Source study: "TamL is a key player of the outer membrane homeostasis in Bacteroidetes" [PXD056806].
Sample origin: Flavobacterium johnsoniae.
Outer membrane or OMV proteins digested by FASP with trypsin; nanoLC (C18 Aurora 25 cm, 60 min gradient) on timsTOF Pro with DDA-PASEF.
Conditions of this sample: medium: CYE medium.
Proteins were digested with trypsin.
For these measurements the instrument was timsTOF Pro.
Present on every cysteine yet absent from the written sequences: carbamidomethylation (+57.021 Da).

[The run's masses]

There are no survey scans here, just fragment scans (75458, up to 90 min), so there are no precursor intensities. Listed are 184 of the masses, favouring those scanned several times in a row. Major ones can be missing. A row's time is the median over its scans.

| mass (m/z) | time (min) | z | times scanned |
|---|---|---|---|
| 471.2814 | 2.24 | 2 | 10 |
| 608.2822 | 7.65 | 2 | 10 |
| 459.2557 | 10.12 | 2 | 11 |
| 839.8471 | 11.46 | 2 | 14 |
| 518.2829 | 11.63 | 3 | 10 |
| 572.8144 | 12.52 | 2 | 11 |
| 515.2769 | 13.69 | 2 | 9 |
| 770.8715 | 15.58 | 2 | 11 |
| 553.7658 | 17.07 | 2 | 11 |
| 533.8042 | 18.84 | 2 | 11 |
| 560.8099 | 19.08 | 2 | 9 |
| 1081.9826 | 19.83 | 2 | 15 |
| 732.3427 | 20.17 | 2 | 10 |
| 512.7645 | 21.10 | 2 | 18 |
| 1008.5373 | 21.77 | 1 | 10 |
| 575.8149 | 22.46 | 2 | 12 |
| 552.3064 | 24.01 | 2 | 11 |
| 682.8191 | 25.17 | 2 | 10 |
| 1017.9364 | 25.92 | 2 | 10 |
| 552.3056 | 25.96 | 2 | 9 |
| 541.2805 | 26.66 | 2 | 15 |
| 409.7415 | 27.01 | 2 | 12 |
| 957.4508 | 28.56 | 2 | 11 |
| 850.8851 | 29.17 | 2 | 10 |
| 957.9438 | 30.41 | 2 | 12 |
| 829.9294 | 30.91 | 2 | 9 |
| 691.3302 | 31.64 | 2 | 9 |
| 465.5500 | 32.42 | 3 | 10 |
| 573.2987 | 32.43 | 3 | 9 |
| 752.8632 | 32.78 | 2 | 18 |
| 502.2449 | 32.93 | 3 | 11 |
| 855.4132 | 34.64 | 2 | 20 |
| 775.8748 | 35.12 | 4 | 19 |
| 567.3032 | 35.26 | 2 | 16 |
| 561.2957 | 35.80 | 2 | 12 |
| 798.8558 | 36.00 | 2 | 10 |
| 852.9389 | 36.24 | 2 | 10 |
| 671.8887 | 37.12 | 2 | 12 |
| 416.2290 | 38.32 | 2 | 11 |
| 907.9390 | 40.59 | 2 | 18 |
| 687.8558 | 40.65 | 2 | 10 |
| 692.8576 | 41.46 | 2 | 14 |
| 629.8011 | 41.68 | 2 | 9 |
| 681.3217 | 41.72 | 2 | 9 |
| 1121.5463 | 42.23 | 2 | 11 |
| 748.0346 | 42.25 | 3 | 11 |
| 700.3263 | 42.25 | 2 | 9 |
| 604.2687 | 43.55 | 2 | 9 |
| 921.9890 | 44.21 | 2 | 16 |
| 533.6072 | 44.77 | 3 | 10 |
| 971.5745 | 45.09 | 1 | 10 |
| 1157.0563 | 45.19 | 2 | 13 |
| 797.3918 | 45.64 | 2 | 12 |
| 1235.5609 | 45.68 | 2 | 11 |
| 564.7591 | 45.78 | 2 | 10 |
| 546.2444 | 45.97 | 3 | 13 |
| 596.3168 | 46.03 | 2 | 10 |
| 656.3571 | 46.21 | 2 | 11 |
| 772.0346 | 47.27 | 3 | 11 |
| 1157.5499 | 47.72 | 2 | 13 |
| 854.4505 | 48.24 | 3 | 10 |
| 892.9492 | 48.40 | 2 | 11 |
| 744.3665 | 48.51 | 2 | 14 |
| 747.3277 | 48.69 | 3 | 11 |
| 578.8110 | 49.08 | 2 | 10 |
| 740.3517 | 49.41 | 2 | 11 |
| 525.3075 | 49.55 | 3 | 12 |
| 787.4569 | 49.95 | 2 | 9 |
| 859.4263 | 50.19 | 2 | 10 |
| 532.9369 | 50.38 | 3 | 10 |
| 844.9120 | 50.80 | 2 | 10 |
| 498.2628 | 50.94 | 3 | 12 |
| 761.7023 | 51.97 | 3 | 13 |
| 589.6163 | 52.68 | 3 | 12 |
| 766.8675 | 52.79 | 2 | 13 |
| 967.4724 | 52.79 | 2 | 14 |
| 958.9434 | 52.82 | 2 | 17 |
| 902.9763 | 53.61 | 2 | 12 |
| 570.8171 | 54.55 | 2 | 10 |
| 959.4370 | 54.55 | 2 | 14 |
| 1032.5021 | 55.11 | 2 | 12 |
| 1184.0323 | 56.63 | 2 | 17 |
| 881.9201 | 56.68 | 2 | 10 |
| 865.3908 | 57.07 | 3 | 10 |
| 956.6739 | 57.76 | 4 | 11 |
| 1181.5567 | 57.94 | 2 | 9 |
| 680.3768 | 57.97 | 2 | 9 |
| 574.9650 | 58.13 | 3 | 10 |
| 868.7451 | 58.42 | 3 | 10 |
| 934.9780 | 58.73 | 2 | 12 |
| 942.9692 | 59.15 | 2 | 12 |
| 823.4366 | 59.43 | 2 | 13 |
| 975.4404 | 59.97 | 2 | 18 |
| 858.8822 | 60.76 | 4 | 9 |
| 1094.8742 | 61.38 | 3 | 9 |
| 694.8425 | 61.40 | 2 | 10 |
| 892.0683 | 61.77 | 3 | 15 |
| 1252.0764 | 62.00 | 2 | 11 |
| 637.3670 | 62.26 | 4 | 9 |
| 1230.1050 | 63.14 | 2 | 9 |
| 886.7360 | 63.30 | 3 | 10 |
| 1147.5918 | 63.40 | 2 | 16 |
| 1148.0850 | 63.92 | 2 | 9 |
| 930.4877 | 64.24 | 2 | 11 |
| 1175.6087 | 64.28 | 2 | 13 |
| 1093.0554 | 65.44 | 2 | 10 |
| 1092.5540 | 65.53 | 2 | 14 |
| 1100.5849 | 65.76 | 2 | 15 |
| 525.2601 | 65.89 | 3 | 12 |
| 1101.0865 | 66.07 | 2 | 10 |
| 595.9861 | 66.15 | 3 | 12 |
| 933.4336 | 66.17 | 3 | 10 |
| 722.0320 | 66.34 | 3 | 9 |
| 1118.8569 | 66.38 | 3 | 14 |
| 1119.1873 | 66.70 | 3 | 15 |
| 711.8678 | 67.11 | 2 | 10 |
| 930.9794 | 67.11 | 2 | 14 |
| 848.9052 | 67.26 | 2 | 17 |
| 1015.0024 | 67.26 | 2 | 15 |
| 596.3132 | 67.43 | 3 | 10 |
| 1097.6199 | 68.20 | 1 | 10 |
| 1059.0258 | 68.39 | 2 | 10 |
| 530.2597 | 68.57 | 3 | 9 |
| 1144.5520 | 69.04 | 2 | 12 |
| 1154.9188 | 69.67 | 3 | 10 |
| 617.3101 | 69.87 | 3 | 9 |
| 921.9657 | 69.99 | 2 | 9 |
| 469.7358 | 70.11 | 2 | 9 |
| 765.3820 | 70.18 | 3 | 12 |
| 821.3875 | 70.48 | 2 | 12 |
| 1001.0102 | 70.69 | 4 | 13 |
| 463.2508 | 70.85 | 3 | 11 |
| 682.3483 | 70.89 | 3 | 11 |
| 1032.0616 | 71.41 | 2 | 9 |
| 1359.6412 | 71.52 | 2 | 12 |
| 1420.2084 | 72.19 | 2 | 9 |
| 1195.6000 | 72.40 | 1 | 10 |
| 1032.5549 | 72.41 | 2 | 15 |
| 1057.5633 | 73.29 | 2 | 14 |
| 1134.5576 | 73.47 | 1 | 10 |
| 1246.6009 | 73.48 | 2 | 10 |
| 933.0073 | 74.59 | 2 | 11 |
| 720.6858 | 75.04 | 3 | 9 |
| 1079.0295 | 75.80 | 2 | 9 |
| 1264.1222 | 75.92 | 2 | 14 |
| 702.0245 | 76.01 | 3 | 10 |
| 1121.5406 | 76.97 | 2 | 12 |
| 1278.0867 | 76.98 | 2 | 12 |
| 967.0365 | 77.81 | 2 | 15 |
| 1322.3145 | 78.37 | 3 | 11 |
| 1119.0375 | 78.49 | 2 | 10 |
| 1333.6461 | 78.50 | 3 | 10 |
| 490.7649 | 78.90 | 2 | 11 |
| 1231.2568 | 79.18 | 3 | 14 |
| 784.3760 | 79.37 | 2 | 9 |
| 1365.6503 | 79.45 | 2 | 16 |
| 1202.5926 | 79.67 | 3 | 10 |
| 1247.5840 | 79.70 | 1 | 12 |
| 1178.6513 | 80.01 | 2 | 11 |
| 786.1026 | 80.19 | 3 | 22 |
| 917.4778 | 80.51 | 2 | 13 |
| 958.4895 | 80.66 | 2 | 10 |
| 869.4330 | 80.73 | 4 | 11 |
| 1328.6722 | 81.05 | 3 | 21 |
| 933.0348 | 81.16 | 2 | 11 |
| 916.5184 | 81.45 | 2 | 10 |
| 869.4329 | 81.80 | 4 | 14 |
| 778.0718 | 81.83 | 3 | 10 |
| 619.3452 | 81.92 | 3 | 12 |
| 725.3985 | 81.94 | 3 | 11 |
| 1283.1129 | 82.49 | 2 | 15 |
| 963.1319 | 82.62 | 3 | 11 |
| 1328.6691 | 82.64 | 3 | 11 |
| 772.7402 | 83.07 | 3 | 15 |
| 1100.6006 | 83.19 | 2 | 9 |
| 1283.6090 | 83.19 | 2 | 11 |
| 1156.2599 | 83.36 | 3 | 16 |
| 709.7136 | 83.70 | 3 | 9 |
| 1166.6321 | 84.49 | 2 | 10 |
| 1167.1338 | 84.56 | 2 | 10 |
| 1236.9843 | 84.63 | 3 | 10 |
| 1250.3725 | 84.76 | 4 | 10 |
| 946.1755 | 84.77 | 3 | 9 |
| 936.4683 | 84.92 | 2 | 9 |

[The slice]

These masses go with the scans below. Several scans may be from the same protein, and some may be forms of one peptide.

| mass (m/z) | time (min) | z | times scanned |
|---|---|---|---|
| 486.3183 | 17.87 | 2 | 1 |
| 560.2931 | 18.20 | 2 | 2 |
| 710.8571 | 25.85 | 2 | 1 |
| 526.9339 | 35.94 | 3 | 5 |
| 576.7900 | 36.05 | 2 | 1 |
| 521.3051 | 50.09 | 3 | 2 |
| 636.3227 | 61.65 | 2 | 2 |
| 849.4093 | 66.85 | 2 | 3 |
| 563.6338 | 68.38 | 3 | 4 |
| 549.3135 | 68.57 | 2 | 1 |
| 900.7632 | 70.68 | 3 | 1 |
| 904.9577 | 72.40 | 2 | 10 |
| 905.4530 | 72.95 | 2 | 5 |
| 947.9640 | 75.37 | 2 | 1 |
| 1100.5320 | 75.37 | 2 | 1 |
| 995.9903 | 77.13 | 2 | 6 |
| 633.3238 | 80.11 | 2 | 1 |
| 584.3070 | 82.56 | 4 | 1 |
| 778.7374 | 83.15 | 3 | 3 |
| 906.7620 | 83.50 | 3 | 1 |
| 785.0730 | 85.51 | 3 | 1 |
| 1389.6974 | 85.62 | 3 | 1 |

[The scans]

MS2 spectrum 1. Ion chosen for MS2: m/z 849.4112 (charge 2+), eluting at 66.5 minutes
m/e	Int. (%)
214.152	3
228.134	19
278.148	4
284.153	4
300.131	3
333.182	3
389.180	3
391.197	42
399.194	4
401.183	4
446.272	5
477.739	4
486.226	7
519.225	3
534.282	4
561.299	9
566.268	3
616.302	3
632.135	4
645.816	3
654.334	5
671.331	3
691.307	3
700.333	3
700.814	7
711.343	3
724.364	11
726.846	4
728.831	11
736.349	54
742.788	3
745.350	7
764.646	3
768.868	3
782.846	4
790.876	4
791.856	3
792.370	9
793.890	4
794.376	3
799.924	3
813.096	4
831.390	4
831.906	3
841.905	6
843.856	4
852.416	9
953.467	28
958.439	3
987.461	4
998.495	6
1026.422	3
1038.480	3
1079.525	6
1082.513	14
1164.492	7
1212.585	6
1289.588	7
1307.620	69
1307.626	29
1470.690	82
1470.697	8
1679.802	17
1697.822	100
Leading candidate: VQYPQETQYDLTGR 99%
From: RagB/SusD domain protein (Fjoh_0404, A5FMX2)
Explained peaks: {"y4": 446.272, "y5": 561.299, "y6": 724.364, "y7": 852.416, "y8": 953.467, "y9": 1082.513, "y11": 1307.620, "y12": 1470.690, "b2": 228.134, "b3": 391.197, "b5": 616.302, "b6": 745.350, "y12-H2O++": 726.846, "y13-H2O++": 790.876, "int(QYP)": 389.180}

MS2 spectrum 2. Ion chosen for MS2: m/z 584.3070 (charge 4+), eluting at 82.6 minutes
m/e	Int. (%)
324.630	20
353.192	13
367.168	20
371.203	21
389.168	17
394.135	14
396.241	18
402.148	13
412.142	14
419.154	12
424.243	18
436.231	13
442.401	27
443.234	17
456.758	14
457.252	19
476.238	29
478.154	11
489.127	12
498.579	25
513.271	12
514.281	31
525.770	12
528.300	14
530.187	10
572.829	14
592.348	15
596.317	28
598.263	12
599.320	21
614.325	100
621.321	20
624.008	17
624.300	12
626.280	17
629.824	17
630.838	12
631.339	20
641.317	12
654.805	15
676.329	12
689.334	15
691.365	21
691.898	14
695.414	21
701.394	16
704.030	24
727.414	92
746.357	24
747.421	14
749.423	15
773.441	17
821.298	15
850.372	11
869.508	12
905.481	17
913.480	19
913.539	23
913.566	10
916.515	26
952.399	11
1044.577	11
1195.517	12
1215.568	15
Leading candidate: YDDAQT(-18.01)IYKDLLSVLTAASHK 20%; else YD(-18.01)DAQTIYKDLLSVLTAASHK 10%; else YDD(-18.01)AQTIYKDLLSVLTAASHK 10%
Localization is not certain.
From: RagB/SusD domain protein (Fjoh_0404, A5FMX2), if the peptide is right
Explained peaks (best match): {"y3": 371.203, "y5": 513.271, "y6": 614.325, "y7": 727.414, "y9++": 457.252, "y13++": 691.898, "y14++": 773.441, "y17+++": 624.008, "b8": 952.399, "b10": 1195.517, "b10++": 598.263, "b11++": 654.805, "y3-H2O": 353.192, "y6-H2O": 596.317, "b13-NH3++": 746.357, "int(AASH)": 367.168}

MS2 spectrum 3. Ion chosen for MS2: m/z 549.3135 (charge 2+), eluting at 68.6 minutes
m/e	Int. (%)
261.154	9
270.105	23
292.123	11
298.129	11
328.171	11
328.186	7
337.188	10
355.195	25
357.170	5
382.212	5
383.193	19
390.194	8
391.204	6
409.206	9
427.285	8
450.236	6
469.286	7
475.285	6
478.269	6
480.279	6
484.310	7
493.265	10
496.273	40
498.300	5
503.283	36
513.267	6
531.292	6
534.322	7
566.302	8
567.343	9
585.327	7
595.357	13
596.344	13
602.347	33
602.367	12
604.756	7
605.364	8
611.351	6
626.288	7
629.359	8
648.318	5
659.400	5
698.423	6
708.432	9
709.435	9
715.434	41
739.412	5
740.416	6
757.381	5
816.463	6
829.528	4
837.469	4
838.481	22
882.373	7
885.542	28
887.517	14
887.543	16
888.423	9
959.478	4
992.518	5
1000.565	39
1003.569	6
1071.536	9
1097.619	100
Leading candidate: PDGLIVIENK 99%
From: RagB/SusD domain protein (Fjoh_0404, A5FMX2)
Explained peaks: {"y2": 261.154, "y3": 390.194, "y4": 503.283, "y5": 602.347, "y6": 715.434, "y8": 885.542, "y9": 1000.565, "b3": 270.105, "b4": 383.193, "b5": 496.273, "b6": 595.357, "b7": 708.432, "b8": 837.469, "y5-NH3": 585.327, "b5-H2O": 478.269, "a4": 355.195, "prec": 1097.619}

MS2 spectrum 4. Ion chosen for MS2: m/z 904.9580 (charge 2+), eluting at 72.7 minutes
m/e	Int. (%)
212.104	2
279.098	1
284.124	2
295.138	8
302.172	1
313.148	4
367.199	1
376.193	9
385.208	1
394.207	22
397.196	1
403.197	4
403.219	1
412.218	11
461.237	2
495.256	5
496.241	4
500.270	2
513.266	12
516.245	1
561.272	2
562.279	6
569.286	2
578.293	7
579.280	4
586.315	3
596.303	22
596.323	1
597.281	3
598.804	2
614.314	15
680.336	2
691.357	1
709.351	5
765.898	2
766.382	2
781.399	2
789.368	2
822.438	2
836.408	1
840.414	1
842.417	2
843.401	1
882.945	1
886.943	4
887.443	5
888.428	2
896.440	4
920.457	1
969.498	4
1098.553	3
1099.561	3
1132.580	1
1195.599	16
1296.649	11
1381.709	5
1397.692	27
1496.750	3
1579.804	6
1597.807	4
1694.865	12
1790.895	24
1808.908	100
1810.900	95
Leading candidate: NPTVTTPEFLFTNAEK 99%
From: RagB/SusD domain protein (Fjoh_0404, A5FMX2)
Explained peaks: {"y4": 461.237, "y5": 562.279, "y6": 709.351, "y7": 822.438, "y8": 969.498, "y9": 1098.553, "y10": 1195.599, "y11": 1296.649, "y12": 1397.692, "y13": 1496.750, "y14": 1597.807, "y15": 1694.865, "b2": 212.104, "b3": 313.148, "b4": 412.218, "b5": 513.266, "b6": 614.314, "b8": 840.414, "y14-H2O": 1579.804, "b3-H2O": 295.138, "b4-H2O": 394.207, "b5-H2O": 495.256, "b5-NH3": 496.241, "b6-H2O": 596.303, "b6-NH3": 597.281, "a6": 586.315, "prec-NH3++": 896.440, "prec": 1808.908, "int(TVT)": 302.172, "int(TVTT)": 403.219, "int(PTVTT)": 500.270, "y9 iso1": 1099.561}

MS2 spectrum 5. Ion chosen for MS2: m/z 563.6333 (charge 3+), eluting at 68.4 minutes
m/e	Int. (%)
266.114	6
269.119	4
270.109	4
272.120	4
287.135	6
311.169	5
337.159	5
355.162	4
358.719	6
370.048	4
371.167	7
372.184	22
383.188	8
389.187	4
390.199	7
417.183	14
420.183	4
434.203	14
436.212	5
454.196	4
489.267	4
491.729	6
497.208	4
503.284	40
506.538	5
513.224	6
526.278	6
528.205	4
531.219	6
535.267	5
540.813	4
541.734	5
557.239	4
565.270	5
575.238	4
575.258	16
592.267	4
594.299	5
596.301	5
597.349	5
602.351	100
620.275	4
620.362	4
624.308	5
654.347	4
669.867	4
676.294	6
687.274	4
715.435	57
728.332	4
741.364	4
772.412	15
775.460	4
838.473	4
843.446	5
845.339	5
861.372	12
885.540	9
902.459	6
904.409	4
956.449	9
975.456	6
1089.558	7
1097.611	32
Relative to scan 3, this peptide measures about 591.27 Da heavier. Shared peaks include that scan's y3, y4, y5, y6 and y8. Shifted by that mass: that scan's b3 to 861.372 (b9 here).
Leading candidate: ANFTGTPDGLIVIENK 98%
From: RagB/SusD domain protein (Fjoh_0404, A5FMX2)
Explained peaks: {"y3": 390.199, "y4": 503.284, "y5": 602.351, "y6": 715.435, "y8": 885.540, "y10": 1097.611, "b4": 434.203, "b6": 592.267, "b9": 861.372, "y3-H2O": 372.184, "y13-H2O++": 669.867, "b10-H2O": 956.449, "int(PDG)": 270.109}

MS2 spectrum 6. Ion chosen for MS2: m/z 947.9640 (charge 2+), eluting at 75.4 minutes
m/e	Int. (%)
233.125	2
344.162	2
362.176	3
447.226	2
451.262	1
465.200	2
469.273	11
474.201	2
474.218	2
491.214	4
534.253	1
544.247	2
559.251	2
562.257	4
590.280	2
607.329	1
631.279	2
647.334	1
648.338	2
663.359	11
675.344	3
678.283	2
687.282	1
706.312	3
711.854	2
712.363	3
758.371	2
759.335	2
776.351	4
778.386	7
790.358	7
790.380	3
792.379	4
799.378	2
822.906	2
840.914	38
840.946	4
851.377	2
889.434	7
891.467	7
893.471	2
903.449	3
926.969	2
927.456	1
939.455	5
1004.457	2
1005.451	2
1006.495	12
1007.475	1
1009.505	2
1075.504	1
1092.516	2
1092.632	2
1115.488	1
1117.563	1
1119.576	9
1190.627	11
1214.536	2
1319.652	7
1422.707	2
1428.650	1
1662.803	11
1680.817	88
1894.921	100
Leading candidate: DVPYTEALDIDGHPQPK 99%
From: RagB/SusD domain protein (Fjoh_0404, A5FMX2)
Explained peaks: {"y4": 469.273, "y6": 663.359, "y7": 778.386, "y8": 891.467, "y9": 1006.495, "y10": 1119.576, "y11": 1190.627, "y12": 1319.652, "y14++": 792.379, "y15": 1680.817, "y15++": 840.914, "b7": 776.351, "b8": 889.434, "b9": 1004.457, "b10": 1117.563, "y15-H2O": 1662.803, "b11-H2O": 1214.536, "prec-NH3++": 939.455, "prec": 1894.921, "int(YTEA)": 465.200, "int(PYTE)": 491.214}

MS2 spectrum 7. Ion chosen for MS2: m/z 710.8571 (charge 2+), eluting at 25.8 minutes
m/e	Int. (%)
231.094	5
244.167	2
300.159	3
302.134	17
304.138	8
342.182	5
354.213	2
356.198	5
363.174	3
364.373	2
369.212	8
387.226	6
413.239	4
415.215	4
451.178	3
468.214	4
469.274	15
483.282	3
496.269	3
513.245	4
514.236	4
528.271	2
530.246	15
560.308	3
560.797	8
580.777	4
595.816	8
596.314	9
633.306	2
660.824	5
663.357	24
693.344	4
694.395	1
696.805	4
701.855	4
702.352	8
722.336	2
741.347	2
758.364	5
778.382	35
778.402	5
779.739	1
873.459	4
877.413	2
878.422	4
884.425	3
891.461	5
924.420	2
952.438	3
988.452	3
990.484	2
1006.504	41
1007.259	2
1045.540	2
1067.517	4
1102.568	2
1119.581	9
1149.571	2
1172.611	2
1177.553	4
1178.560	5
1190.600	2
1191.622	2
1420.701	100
Relative to scan 6, the neutral mass is about 474.21 Da lighter. Shared peaks include that scan's y4, y6, y7, y8, y9, y10 and y11. Shifted by that mass: that scan's b7 to 302.134 (b3 here), b8 to 415.215 (b4 here), b9 to 530.246 (b5 here).
Leading candidate: TEALDIDGHPQPK 99%
From: RagB/SusD domain protein (Fjoh_0404, A5FMX2)
Explained peaks: {"y2": 244.167, "y4": 469.274, "y6": 663.357, "y7": 778.382, "y8": 891.461, "y9": 1006.504, "y10": 1119.581, "y11": 1190.600, "y11++": 595.816, "b2": 231.094, "b3": 302.134, "b4": 415.215, "b5": 530.246, "b7": 758.364, "b9": 952.438, "b11": 1177.553, "y3-H2O": 354.213, "y8-H2O": 873.459, "y10-NH3": 1102.568, "y11-H2O": 1172.611, "a4": 387.226, "prec-H2O++": 701.855, "prec-NH3++": 702.352, "prec": 1420.701, "int(ALDI)": 413.239, "y11++ iso1": 596.314, "b11 iso1": 1178.560}

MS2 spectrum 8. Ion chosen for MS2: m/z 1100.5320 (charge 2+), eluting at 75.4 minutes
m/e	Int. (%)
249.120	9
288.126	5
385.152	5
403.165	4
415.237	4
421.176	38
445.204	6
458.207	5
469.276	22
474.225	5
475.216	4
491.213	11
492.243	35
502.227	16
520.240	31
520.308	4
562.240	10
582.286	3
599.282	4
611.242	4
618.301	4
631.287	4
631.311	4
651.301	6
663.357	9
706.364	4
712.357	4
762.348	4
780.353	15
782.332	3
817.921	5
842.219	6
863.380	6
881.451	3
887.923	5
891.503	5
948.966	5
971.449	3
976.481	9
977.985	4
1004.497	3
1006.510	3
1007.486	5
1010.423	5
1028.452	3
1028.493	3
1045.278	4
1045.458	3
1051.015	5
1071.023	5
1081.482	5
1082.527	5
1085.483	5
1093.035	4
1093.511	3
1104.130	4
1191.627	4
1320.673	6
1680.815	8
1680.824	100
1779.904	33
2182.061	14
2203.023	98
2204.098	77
Relative to scan 6, this peptide measures about 305.14 Da heavier. The peaks in common include scan 6's y4, y6, y9 and y15. Moved by the same mass: that scan's b7 to 1081.482 (b10 here).
Leading candidate: TFGDVPYTEALDIDGHPQPK 90%
From: RagB/SusD domain protein (Fjoh_0404, A5FMX2)
Explained peaks: {"y4": 469.276, "y6": 663.357, "y9": 1006.510, "y15": 1680.824, "y16": 1779.904, "y18++": 976.481, "b2": 249.120, "b4": 421.176, "b5": 520.240, "b7": 780.353, "b10": 1081.482, "y16-H2O++": 881.451, "b4-H2O": 403.165, "b5-H2O": 502.227, "b6-H2O": 599.282, "b7-H2O": 762.348, "b8-H2O": 863.380, "a5": 492.243, "int(DVPY)": 475.216, "int(PYTE)": 491.213}

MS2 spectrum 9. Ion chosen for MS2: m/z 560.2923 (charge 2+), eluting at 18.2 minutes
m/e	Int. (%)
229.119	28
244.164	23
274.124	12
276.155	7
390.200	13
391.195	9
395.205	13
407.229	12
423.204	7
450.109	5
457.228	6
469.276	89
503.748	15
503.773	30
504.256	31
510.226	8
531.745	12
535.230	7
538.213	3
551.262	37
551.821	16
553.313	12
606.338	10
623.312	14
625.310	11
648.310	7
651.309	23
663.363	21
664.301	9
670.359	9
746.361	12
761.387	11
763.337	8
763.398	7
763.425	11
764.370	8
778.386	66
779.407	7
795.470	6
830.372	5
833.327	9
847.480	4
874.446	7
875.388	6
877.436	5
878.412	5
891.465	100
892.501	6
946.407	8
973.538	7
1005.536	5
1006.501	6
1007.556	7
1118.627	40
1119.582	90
Against scan 7, this peptide measures about 301.13 Da lighter. The peaks in common include scan 7's y2, y4, y6, y7, y8 and y9. Moved by the same mass: that scan's b5 to 229.119 (b2 here), b7 to 457.228 (b4 here), b9 to 651.309 (b6 here).
Leading candidate: LDIDGHPQPK 99%
From: RagB/SusD domain protein (Fjoh_0404, A5FMX2)
Explained peaks: {"y2": 244.164, "y4": 469.276, "y5": 606.338, "y6": 663.363, "y7": 778.386, "y8": 891.465, "y9": 1006.501, "y9++": 503.748, "b2": 229.119, "b4": 457.228, "b6": 651.309, "y8-NH3": 874.446, "a6": 623.312, "prec": 1119.582}

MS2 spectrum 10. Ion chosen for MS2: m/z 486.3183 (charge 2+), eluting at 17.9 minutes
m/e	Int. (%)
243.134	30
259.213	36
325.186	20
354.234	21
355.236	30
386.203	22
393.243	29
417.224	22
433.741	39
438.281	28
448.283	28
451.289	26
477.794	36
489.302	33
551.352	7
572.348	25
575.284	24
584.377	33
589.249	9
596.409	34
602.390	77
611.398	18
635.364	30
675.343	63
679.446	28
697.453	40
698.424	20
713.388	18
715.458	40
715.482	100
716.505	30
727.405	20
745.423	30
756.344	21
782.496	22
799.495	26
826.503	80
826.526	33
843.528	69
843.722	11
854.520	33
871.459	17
Leading candidate: KQLLLTQK 99%
From: RagB/SusD domain protein (Fjoh_0404, A5FMX2)
Explained peaks: {"y4": 489.302, "y5": 602.390, "y6": 715.482, "y7": 843.528, "b5": 596.409, "b6": 697.453, "y5-H2O": 584.377, "y7-NH3": 826.503, "b6-H2O": 679.446, "prec-NH3++": 477.794, "int(QLL)": 355.236}

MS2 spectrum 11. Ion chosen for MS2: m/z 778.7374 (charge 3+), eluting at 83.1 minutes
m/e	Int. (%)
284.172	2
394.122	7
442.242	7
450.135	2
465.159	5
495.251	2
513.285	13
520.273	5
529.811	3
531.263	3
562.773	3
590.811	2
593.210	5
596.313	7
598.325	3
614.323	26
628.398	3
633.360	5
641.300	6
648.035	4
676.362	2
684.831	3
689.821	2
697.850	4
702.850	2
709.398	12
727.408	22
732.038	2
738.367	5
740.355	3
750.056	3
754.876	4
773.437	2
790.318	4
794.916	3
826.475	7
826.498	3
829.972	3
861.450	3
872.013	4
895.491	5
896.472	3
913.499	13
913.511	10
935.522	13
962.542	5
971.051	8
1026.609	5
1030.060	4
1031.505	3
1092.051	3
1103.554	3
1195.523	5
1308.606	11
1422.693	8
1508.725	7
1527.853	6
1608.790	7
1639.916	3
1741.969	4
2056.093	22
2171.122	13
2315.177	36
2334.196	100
Leading candidate: no peptide assigned

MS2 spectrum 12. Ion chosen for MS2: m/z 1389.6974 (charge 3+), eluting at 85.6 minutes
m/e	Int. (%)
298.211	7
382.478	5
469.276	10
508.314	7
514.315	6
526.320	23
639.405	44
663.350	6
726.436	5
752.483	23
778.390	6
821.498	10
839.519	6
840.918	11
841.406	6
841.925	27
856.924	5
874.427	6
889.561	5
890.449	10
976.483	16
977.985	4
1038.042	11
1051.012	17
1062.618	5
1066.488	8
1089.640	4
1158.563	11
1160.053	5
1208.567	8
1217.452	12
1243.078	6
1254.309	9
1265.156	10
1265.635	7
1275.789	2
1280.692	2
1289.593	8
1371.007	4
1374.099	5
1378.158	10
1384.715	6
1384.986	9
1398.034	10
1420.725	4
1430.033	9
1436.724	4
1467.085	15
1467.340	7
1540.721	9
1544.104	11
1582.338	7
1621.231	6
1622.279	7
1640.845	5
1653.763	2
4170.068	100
Leading candidate: IAIIDILSSYCYNILVDTFGDVPYTEALDIDGHPQPK isolated at M+1 50%; else IAIIDILSSYCYN(+0.98)ILVDTFGDVPYTEALDIDGHPQPK 35%
Either deamidation, or the instrument picked a heavier isotope.
From: RagB/SusD domain protein (Fjoh_0404, A5FMX2)
Explained peaks (best match): {"y4": 469.276, "y6": 663.350, "y7": 778.390, "y13": 1420.725, "y15++": 840.918, "y16++": 890.449, "y18++": 976.483, "b3": 298.211, "b5": 526.320, "b6": 639.405, "b7": 752.483, "b8": 839.519, "b10": 1089.640, "y8-NH3": 874.427, "b5-H2O": 508.314, "b8-H2O": 821.498}

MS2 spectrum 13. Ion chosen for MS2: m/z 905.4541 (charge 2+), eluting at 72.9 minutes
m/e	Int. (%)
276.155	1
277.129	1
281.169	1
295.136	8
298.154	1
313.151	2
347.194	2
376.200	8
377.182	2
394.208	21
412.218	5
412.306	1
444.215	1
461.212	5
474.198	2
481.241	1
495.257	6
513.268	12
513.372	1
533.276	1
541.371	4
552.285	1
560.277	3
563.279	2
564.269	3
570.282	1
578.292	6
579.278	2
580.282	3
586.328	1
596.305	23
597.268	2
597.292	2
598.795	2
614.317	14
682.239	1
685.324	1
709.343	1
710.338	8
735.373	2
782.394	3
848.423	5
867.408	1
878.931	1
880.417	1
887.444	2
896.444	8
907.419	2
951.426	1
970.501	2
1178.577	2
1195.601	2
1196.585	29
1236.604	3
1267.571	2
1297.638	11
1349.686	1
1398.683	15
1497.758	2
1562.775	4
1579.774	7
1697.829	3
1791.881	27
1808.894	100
Compared with scan 4, the neutral mass is about 0.99 Da heavier. Shared peaks include that scan's b3, b4, b5 and b6. Moved by the same mass: scan 4's y6 to 710.338, y8 to 970.501, y10 to 1196.585, y11 to 1297.638, y12 to 1398.683.
Leading candidate: NPTVTTPEFLFTN(+0.98)AEK 95%
From: RagB/SusD domain protein (Fjoh_0404, A5FMX2)
Explained peaks: {"y2": 276.155, "y3": 347.194, "y6": 710.338, "y8": 970.501, "y10": 1196.585, "y10++": 598.795, "y11": 1297.638, "y12": 1398.683, "y13": 1497.758, "y15++": 848.423, "b3": 313.151, "b4": 412.218, "b5": 513.268, "b6": 614.317, "y4-H2O": 444.215, "y10-H2O": 1178.577, "b3-H2O": 295.136, "b4-H2O": 394.208, "b5-H2O": 495.257, "b6-H2O": 596.305, "b6-NH3": 597.292, "prec-H2O++": 896.444, "int(PEFLFT)": 735.373}

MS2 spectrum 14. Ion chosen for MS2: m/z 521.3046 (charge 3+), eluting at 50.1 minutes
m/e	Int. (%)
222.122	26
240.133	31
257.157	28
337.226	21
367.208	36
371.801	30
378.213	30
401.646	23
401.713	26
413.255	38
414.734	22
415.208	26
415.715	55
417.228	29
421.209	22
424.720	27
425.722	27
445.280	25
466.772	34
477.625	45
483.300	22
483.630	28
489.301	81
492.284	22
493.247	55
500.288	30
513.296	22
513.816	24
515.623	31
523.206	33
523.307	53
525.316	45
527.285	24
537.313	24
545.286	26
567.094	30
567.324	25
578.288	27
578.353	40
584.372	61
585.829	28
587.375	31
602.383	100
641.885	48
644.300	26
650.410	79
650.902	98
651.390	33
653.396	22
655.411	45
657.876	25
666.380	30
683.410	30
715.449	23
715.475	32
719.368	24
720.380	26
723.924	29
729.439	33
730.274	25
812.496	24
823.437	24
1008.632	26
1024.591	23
Against scan 10, the neutral mass is about 590.27 Da heavier. Recurring here: that scan's y4, y5 and y6.
Leading candidate: DFKEAKQLLLTQK 99%
From: RagB/SusD domain protein (Fjoh_0404, A5FMX2)
Explained peaks: {"y4": 489.301, "y5": 602.383, "y6": 715.475, "y11++": 650.410, "y12++": 723.924, "b6": 719.368, "b9++": 537.313, "y5-H2O": 584.372, "y7-H2O++": 413.255, "y11-NH3++": 641.885, "b7-H2O++": 415.208, "prec-NH3+++": 515.623}

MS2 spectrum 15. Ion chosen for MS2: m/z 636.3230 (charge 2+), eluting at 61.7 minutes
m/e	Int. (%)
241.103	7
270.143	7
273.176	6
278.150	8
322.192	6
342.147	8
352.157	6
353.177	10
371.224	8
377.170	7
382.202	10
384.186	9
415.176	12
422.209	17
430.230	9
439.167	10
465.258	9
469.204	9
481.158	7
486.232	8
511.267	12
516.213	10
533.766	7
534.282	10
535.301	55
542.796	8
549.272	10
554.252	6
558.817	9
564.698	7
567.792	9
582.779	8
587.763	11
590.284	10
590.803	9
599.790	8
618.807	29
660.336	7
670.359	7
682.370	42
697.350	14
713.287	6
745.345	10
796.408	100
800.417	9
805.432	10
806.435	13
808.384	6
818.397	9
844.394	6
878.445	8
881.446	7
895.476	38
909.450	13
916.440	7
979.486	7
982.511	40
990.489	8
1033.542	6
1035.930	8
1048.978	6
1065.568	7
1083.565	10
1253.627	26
Leading candidate: TSTSVNFNVFR 99%
From: RagB/SusD domain protein (Fjoh_0404, A5FMX2)
Explained peaks: {"y2": 322.192, "y4": 535.301, "y5": 682.370, "y6": 796.408, "y7": 895.476, "y8": 982.511, "y9": 1083.565, "b4": 377.170, "b6": 590.284, "y7-NH3": 878.445, "y9-H2O": 1065.568, "y9-NH3++": 533.766}

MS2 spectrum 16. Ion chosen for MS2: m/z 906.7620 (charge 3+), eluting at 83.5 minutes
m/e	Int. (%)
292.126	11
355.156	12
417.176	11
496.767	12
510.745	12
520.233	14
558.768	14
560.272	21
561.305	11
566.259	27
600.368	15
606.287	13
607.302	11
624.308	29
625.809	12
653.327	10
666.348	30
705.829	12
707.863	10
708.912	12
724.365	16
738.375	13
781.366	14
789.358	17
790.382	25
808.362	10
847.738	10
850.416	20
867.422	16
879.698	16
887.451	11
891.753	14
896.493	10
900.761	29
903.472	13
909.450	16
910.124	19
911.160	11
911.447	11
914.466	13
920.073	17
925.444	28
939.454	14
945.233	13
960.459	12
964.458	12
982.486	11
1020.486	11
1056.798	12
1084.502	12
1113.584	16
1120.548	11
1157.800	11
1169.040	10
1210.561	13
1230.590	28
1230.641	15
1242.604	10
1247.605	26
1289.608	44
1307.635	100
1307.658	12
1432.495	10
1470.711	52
Leading candidate: LYAQQWTEVQYPQETQYDLTGR isolated at M+1 65%
From: RagB/SusD domain protein (Fjoh_0404, A5FMX2), if the peptide is right
Explained peaks: {"y5": 561.305, "y6": 724.365, "y10": 1210.561, "y11": 1307.635, "y12": 1470.711, "y16++": 964.458, "b6": 790.382, "b8": 1020.486, "b10": 1247.605, "y11-H2O": 1289.608, "b10-NH3": 1230.590, "prec-NH3+++": 900.761, "int(WTE)": 417.176}

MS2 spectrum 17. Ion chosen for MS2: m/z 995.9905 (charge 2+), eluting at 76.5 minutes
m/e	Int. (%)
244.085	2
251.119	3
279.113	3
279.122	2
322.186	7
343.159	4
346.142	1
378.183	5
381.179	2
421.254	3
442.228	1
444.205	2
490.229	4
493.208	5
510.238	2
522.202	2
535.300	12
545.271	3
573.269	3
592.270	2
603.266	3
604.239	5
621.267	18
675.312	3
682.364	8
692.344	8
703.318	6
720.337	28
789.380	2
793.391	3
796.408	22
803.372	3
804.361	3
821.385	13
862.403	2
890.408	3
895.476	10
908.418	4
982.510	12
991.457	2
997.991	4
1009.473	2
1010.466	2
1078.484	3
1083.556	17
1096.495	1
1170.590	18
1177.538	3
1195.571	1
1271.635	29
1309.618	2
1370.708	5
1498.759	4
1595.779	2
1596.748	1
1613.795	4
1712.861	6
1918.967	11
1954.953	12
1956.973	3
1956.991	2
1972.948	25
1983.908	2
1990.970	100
Compared with scan 15, the neutral mass is about 719.34 Da heavier. The peaks in common include that scan's y2, y4, y5, y6, y7, y8 and y9. Moved by the same mass: that scan's b4 to 1096.495 (b10 here), b6 to 1309.618 (b12 here).
Leading candidate: FMVDQVTSTSVNFNVFR 99%
From: RagB/SusD domain protein (Fjoh_0404, A5FMX2)
Explained peaks: {"y2": 322.186, "y3": 421.254, "y4": 535.300, "y5": 682.364, "y6": 796.408, "y7": 895.476, "y8": 982.510, "y9": 1083.556, "y10": 1170.590, "y11": 1271.635, "y12": 1370.708, "y13": 1498.759, "y14": 1613.795, "y15": 1712.861, "b2": 279.113, "b3": 378.183, "b4": 493.208, "b5": 621.267, "b6": 720.337, "b7": 821.385, "b8": 908.418, "b9": 1009.473, "b10": 1096.495, "b11": 1195.571, "b12": 1309.618, "y14-H2O": 1595.779, "y14-NH3": 1596.748, "b5-H2O": 603.266, "b5-NH3": 604.239, "b6-NH3": 703.318, "b7-H2O": 803.372, "b7-NH3": 804.361, "b8-H2O": 890.408, "b9-H2O": 991.457, "b10-H2O": 1078.484, "b11-H2O": 1177.538, "a2": 251.119, "a6": 692.344, "a7": 793.391, "prec": 1990.970, "int(VDQ)": 343.159, "int(MVD)": 346.142, "int(VDQV)": 442.228, "int(DQVT)": 444.205}

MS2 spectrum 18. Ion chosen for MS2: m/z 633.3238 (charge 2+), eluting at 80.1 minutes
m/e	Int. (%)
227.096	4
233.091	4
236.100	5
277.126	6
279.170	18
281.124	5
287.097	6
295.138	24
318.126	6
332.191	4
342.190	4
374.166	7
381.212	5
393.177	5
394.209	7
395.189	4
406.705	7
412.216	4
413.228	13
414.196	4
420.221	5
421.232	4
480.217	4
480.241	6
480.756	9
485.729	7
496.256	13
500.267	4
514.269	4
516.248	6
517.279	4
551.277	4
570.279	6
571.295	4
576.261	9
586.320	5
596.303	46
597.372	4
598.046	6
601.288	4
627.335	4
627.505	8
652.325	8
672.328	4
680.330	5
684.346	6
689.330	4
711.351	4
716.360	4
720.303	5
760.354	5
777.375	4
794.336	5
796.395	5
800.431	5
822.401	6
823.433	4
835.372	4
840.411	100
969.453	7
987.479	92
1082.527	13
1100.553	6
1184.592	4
Against scan 4, the neutral mass is about 543.27 Da lighter. The peaks in common include that scan's b4 and b8. Shifted by that mass: scan 4's y7 to 279.170 (y2 here), y10 to 652.325 (y5 here).
Leading candidate: NPTVTTPEFLF 98%
From: RagB/SusD domain protein (Fjoh_0404, A5FMX2)
Explained peaks: {"y2": 279.170, "y5": 652.325, "b4": 412.216, "b8": 840.411, "b9": 987.479, "b10": 1100.553, "b3-H2O": 295.138, "b4-H2O": 394.209, "b4-NH3": 395.189, "b6-H2O": 596.303, "b8-H2O": 822.401, "b9-H2O": 969.453, "int(PTVTT)": 500.267}

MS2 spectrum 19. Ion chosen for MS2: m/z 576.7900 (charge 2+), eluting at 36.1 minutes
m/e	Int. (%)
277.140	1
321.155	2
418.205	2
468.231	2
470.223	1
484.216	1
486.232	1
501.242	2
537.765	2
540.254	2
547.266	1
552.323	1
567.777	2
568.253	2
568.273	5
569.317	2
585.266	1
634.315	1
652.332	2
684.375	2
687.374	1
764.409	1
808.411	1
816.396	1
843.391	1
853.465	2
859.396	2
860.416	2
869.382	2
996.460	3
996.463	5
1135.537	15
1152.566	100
Leading candidate: RHWATYYR 80%
From: RagB/SusD domain protein (Fjoh_0404, A5FMX2), if the peptide is right
Explained peaks: {"y3": 501.242, "y6": 859.396, "y7": 996.463, "b5": 652.332, "y2-NH3": 321.155, "y3-NH3": 484.216, "y4-NH3": 585.266, "b2-NH3": 277.140, "b5-H2O": 634.315, "prec-H2O++": 567.777, "prec-NH3++": 568.273, "prec": 1152.566}

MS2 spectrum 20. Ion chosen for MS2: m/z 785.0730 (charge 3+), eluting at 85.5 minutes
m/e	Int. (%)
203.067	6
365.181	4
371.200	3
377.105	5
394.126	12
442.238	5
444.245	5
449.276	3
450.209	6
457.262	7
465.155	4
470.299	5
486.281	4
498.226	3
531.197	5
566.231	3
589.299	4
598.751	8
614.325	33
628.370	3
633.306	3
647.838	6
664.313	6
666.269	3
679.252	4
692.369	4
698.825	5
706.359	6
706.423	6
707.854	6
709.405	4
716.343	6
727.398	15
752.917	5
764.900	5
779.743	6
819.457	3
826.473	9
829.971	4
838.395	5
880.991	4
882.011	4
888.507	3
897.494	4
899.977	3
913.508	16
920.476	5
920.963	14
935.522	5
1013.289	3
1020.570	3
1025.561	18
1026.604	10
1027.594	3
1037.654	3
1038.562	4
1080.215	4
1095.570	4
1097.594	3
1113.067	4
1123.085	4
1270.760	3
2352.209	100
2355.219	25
Leading candidate: YDDAQTIYKDLLSVLTAASHK isolated at M+1 40%; else YDDAQ(+0.98)TIYKDLLSVLTAASHK 35%
Either deamidation, or the instrument picked a heavier isotope.
From: RagB/SusD domain protein (Fjoh_0404, A5FMX2), if the peptide is right
Explained peaks (best match): {"y3": 371.200, "y4": 442.238, "y6": 614.325, "y7": 727.398, "y8": 826.473, "y9": 913.508, "y9++": 457.262, "y10": 1026.604, "y15++": 829.971, "b3": 394.126, "b4": 465.155, "b16++": 920.476, "y7-H2O": 709.405, "y17-H2O++": 935.522, "b10-NH3++": 598.751, "prec": 2352.209, "int(KDLL)": 470.299}

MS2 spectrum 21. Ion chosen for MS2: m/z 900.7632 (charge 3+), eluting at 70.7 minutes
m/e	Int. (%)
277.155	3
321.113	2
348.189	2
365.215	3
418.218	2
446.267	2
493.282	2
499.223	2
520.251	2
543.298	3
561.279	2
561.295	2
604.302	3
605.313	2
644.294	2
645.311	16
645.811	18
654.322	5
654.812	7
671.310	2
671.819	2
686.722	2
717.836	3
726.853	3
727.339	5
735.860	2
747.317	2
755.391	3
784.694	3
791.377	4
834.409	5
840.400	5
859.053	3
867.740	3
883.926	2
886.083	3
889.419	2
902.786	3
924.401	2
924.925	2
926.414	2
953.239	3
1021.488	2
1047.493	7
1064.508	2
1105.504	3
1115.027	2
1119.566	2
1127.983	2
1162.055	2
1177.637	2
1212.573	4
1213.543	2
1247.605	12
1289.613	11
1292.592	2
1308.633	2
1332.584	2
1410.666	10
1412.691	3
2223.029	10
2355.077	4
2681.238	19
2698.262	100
Leading candidate: LYAQQWTEVQYPQ(-17.03)ETQYDLTGR 35%
From: RagB/SusD domain protein (Fjoh_0404, A5FMX2), if the peptide is right
Explained peaks: {"y4": 446.267, "y5": 561.295, "y11++": 645.811, "y12++": 727.339, "y13++": 791.377, "y20++": 1212.573, "b2": 277.155, "b3": 348.189, "b5": 604.302, "b9": 1119.566, "b10": 1247.605, "b11": 1410.666, "y5-H2O": 543.298, "y7-H2O": 834.409, "y9-H2O": 1064.508}

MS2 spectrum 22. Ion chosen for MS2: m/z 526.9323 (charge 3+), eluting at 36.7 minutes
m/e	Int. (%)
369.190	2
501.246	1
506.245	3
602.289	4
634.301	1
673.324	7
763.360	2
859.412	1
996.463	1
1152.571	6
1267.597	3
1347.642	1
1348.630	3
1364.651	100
Leading candidate: TIPDRHWATYYR 99%
From: RagB/SusD domain protein (Fjoh_0404, A5FMX2)
Explained peaks: {"y3": 501.246, "y4": 602.289, "y5": 673.324, "y6": 859.412, "y7": 996.463, "y8": 1152.571, "y9": 1267.597, "y9++": 634.301, "y10": 1364.651, "int(PDR)": 369.190, "int(PDRH)": 506.245, "int(PDRHWA)": 763.360}

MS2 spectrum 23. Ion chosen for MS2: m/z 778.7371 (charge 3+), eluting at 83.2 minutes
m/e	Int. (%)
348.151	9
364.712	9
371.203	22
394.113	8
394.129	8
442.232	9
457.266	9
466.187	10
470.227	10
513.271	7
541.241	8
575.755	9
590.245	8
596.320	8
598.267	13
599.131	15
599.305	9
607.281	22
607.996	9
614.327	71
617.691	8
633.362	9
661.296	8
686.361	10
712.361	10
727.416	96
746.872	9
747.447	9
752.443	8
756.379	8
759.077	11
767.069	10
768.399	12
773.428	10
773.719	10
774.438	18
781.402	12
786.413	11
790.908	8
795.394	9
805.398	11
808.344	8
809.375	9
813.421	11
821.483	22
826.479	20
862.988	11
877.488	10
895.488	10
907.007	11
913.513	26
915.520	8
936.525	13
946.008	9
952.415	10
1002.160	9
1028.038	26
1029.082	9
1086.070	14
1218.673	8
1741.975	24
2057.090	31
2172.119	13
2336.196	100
Leading candidate: YDDAQT(-18.01)IYKDLLSVLTAASHK 70%; else YDDAQTIYKD(-18.01)LLSVLTAASHK 5%
Localization is not certain.
From: RagB/SusD domain protein (Fjoh_0404, A5FMX2), if the peptide is right
Explained peaks (best match): {"y3": 371.203, "y5": 513.271, "y6": 614.327, "y7": 727.416, "y8": 826.479, "y9": 913.513, "y9++": 457.266, "y14++": 773.428, "y16": 1741.975, "y20++": 1086.070, "b3": 394.129, "b8": 952.415, "b10++": 598.267, "y6-H2O": 596.320, "y9-H2O": 895.488, "y16-NH3++": 862.988, "b14-H2O++": 795.394}

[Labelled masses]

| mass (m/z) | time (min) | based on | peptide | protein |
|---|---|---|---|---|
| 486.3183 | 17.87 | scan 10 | KQLLLTQK | RagB/SusD domain protein (A5FMX2) |
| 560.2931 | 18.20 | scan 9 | LDIDGHPQPK | RagB/SusD domain protein (A5FMX2) |
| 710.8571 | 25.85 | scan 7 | TEALDIDGHPQPK | RagB/SusD domain protein (A5FMX2) |
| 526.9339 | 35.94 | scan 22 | TIPDRHWATYYR | RagB/SusD domain protein (A5FMX2) |
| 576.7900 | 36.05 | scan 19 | RHWATYYR (uncertain) | RagB/SusD domain protein (A5FMX2), if the peptide is right |
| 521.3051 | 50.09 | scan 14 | DFKEAKQLLLTQK | RagB/SusD domain protein (A5FMX2) |
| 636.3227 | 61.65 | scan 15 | TSTSVNFNVFR | RagB/SusD domain protein (A5FMX2) |
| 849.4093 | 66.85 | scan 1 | VQYPQETQYDLTGR | RagB/SusD domain protein (A5FMX2) |
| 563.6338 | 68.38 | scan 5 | ANFTGTPDGLIVIENK | RagB/SusD domain protein (A5FMX2) |
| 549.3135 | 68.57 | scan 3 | PDGLIVIENK | RagB/SusD domain protein (A5FMX2) |
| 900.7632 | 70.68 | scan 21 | LYAQQWTEVQYPQ(-17.03)ETQYDLTGR (only a guess) | RagB/SusD domain protein (A5FMX2), if the peptide is right |
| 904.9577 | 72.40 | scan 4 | NPTVTTPEFLFTNAEK | RagB/SusD domain protein (A5FMX2) |
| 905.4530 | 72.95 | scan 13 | NPTVTTPEFLFTN(+0.98)AEK | RagB/SusD domain protein (A5FMX2) |
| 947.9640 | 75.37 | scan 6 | DVPYTEALDIDGHPQPK | RagB/SusD domain protein (A5FMX2) |
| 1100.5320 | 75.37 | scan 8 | TFGDVPYTEALDIDGHPQPK | RagB/SusD domain protein (A5FMX2) |
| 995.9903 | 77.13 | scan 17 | FMVDQVTSTSVNFNVFR | RagB/SusD domain protein (A5FMX2) |
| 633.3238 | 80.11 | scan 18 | NPTVTTPEFLF | RagB/SusD domain protein (A5FMX2) |
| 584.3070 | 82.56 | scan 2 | YDDAQT(-18.01)IYKDLLSVLTAASHK (only a guess) | RagB/SusD domain protein (A5FMX2), if the peptide is right |
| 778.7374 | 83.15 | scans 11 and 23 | YDDAQT(-18.01)IYKDLLSVLTAASHK (uncertain) | RagB/SusD domain protein (A5FMX2), if the peptide is right |
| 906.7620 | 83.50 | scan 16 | LYAQQWTEVQYPQETQYDLTGR isolated at M+1 (uncertain) | RagB/SusD domain protein (A5FMX2), if the peptide is right |
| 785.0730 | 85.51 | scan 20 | YDDAQTIYKDLLSVLTAASHK isolated at M+1 (only a guess) | RagB/SusD domain protein (A5FMX2), if the peptide is right |
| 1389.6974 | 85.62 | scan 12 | IAIIDILSSYCYNILVDTFGDVPYTEALDIDGHPQPK isolated at M+1 (uncertain) | RagB/SusD domain protein (A5FMX2) |

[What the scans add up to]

- Scans 1, 3, 4, 5, 6, 7, 8, 9, 10, 12, 13, 14, 15, 17, 18 and 22: 15 peptides of RagB/SusD domain protein (Fjoh_0404, A5FMX2). These scans cover residues 31-63, 72-97 and 102-167 of its 488 residues. Scans 2, 16, 19, 20, 21 and 23 may belong here too.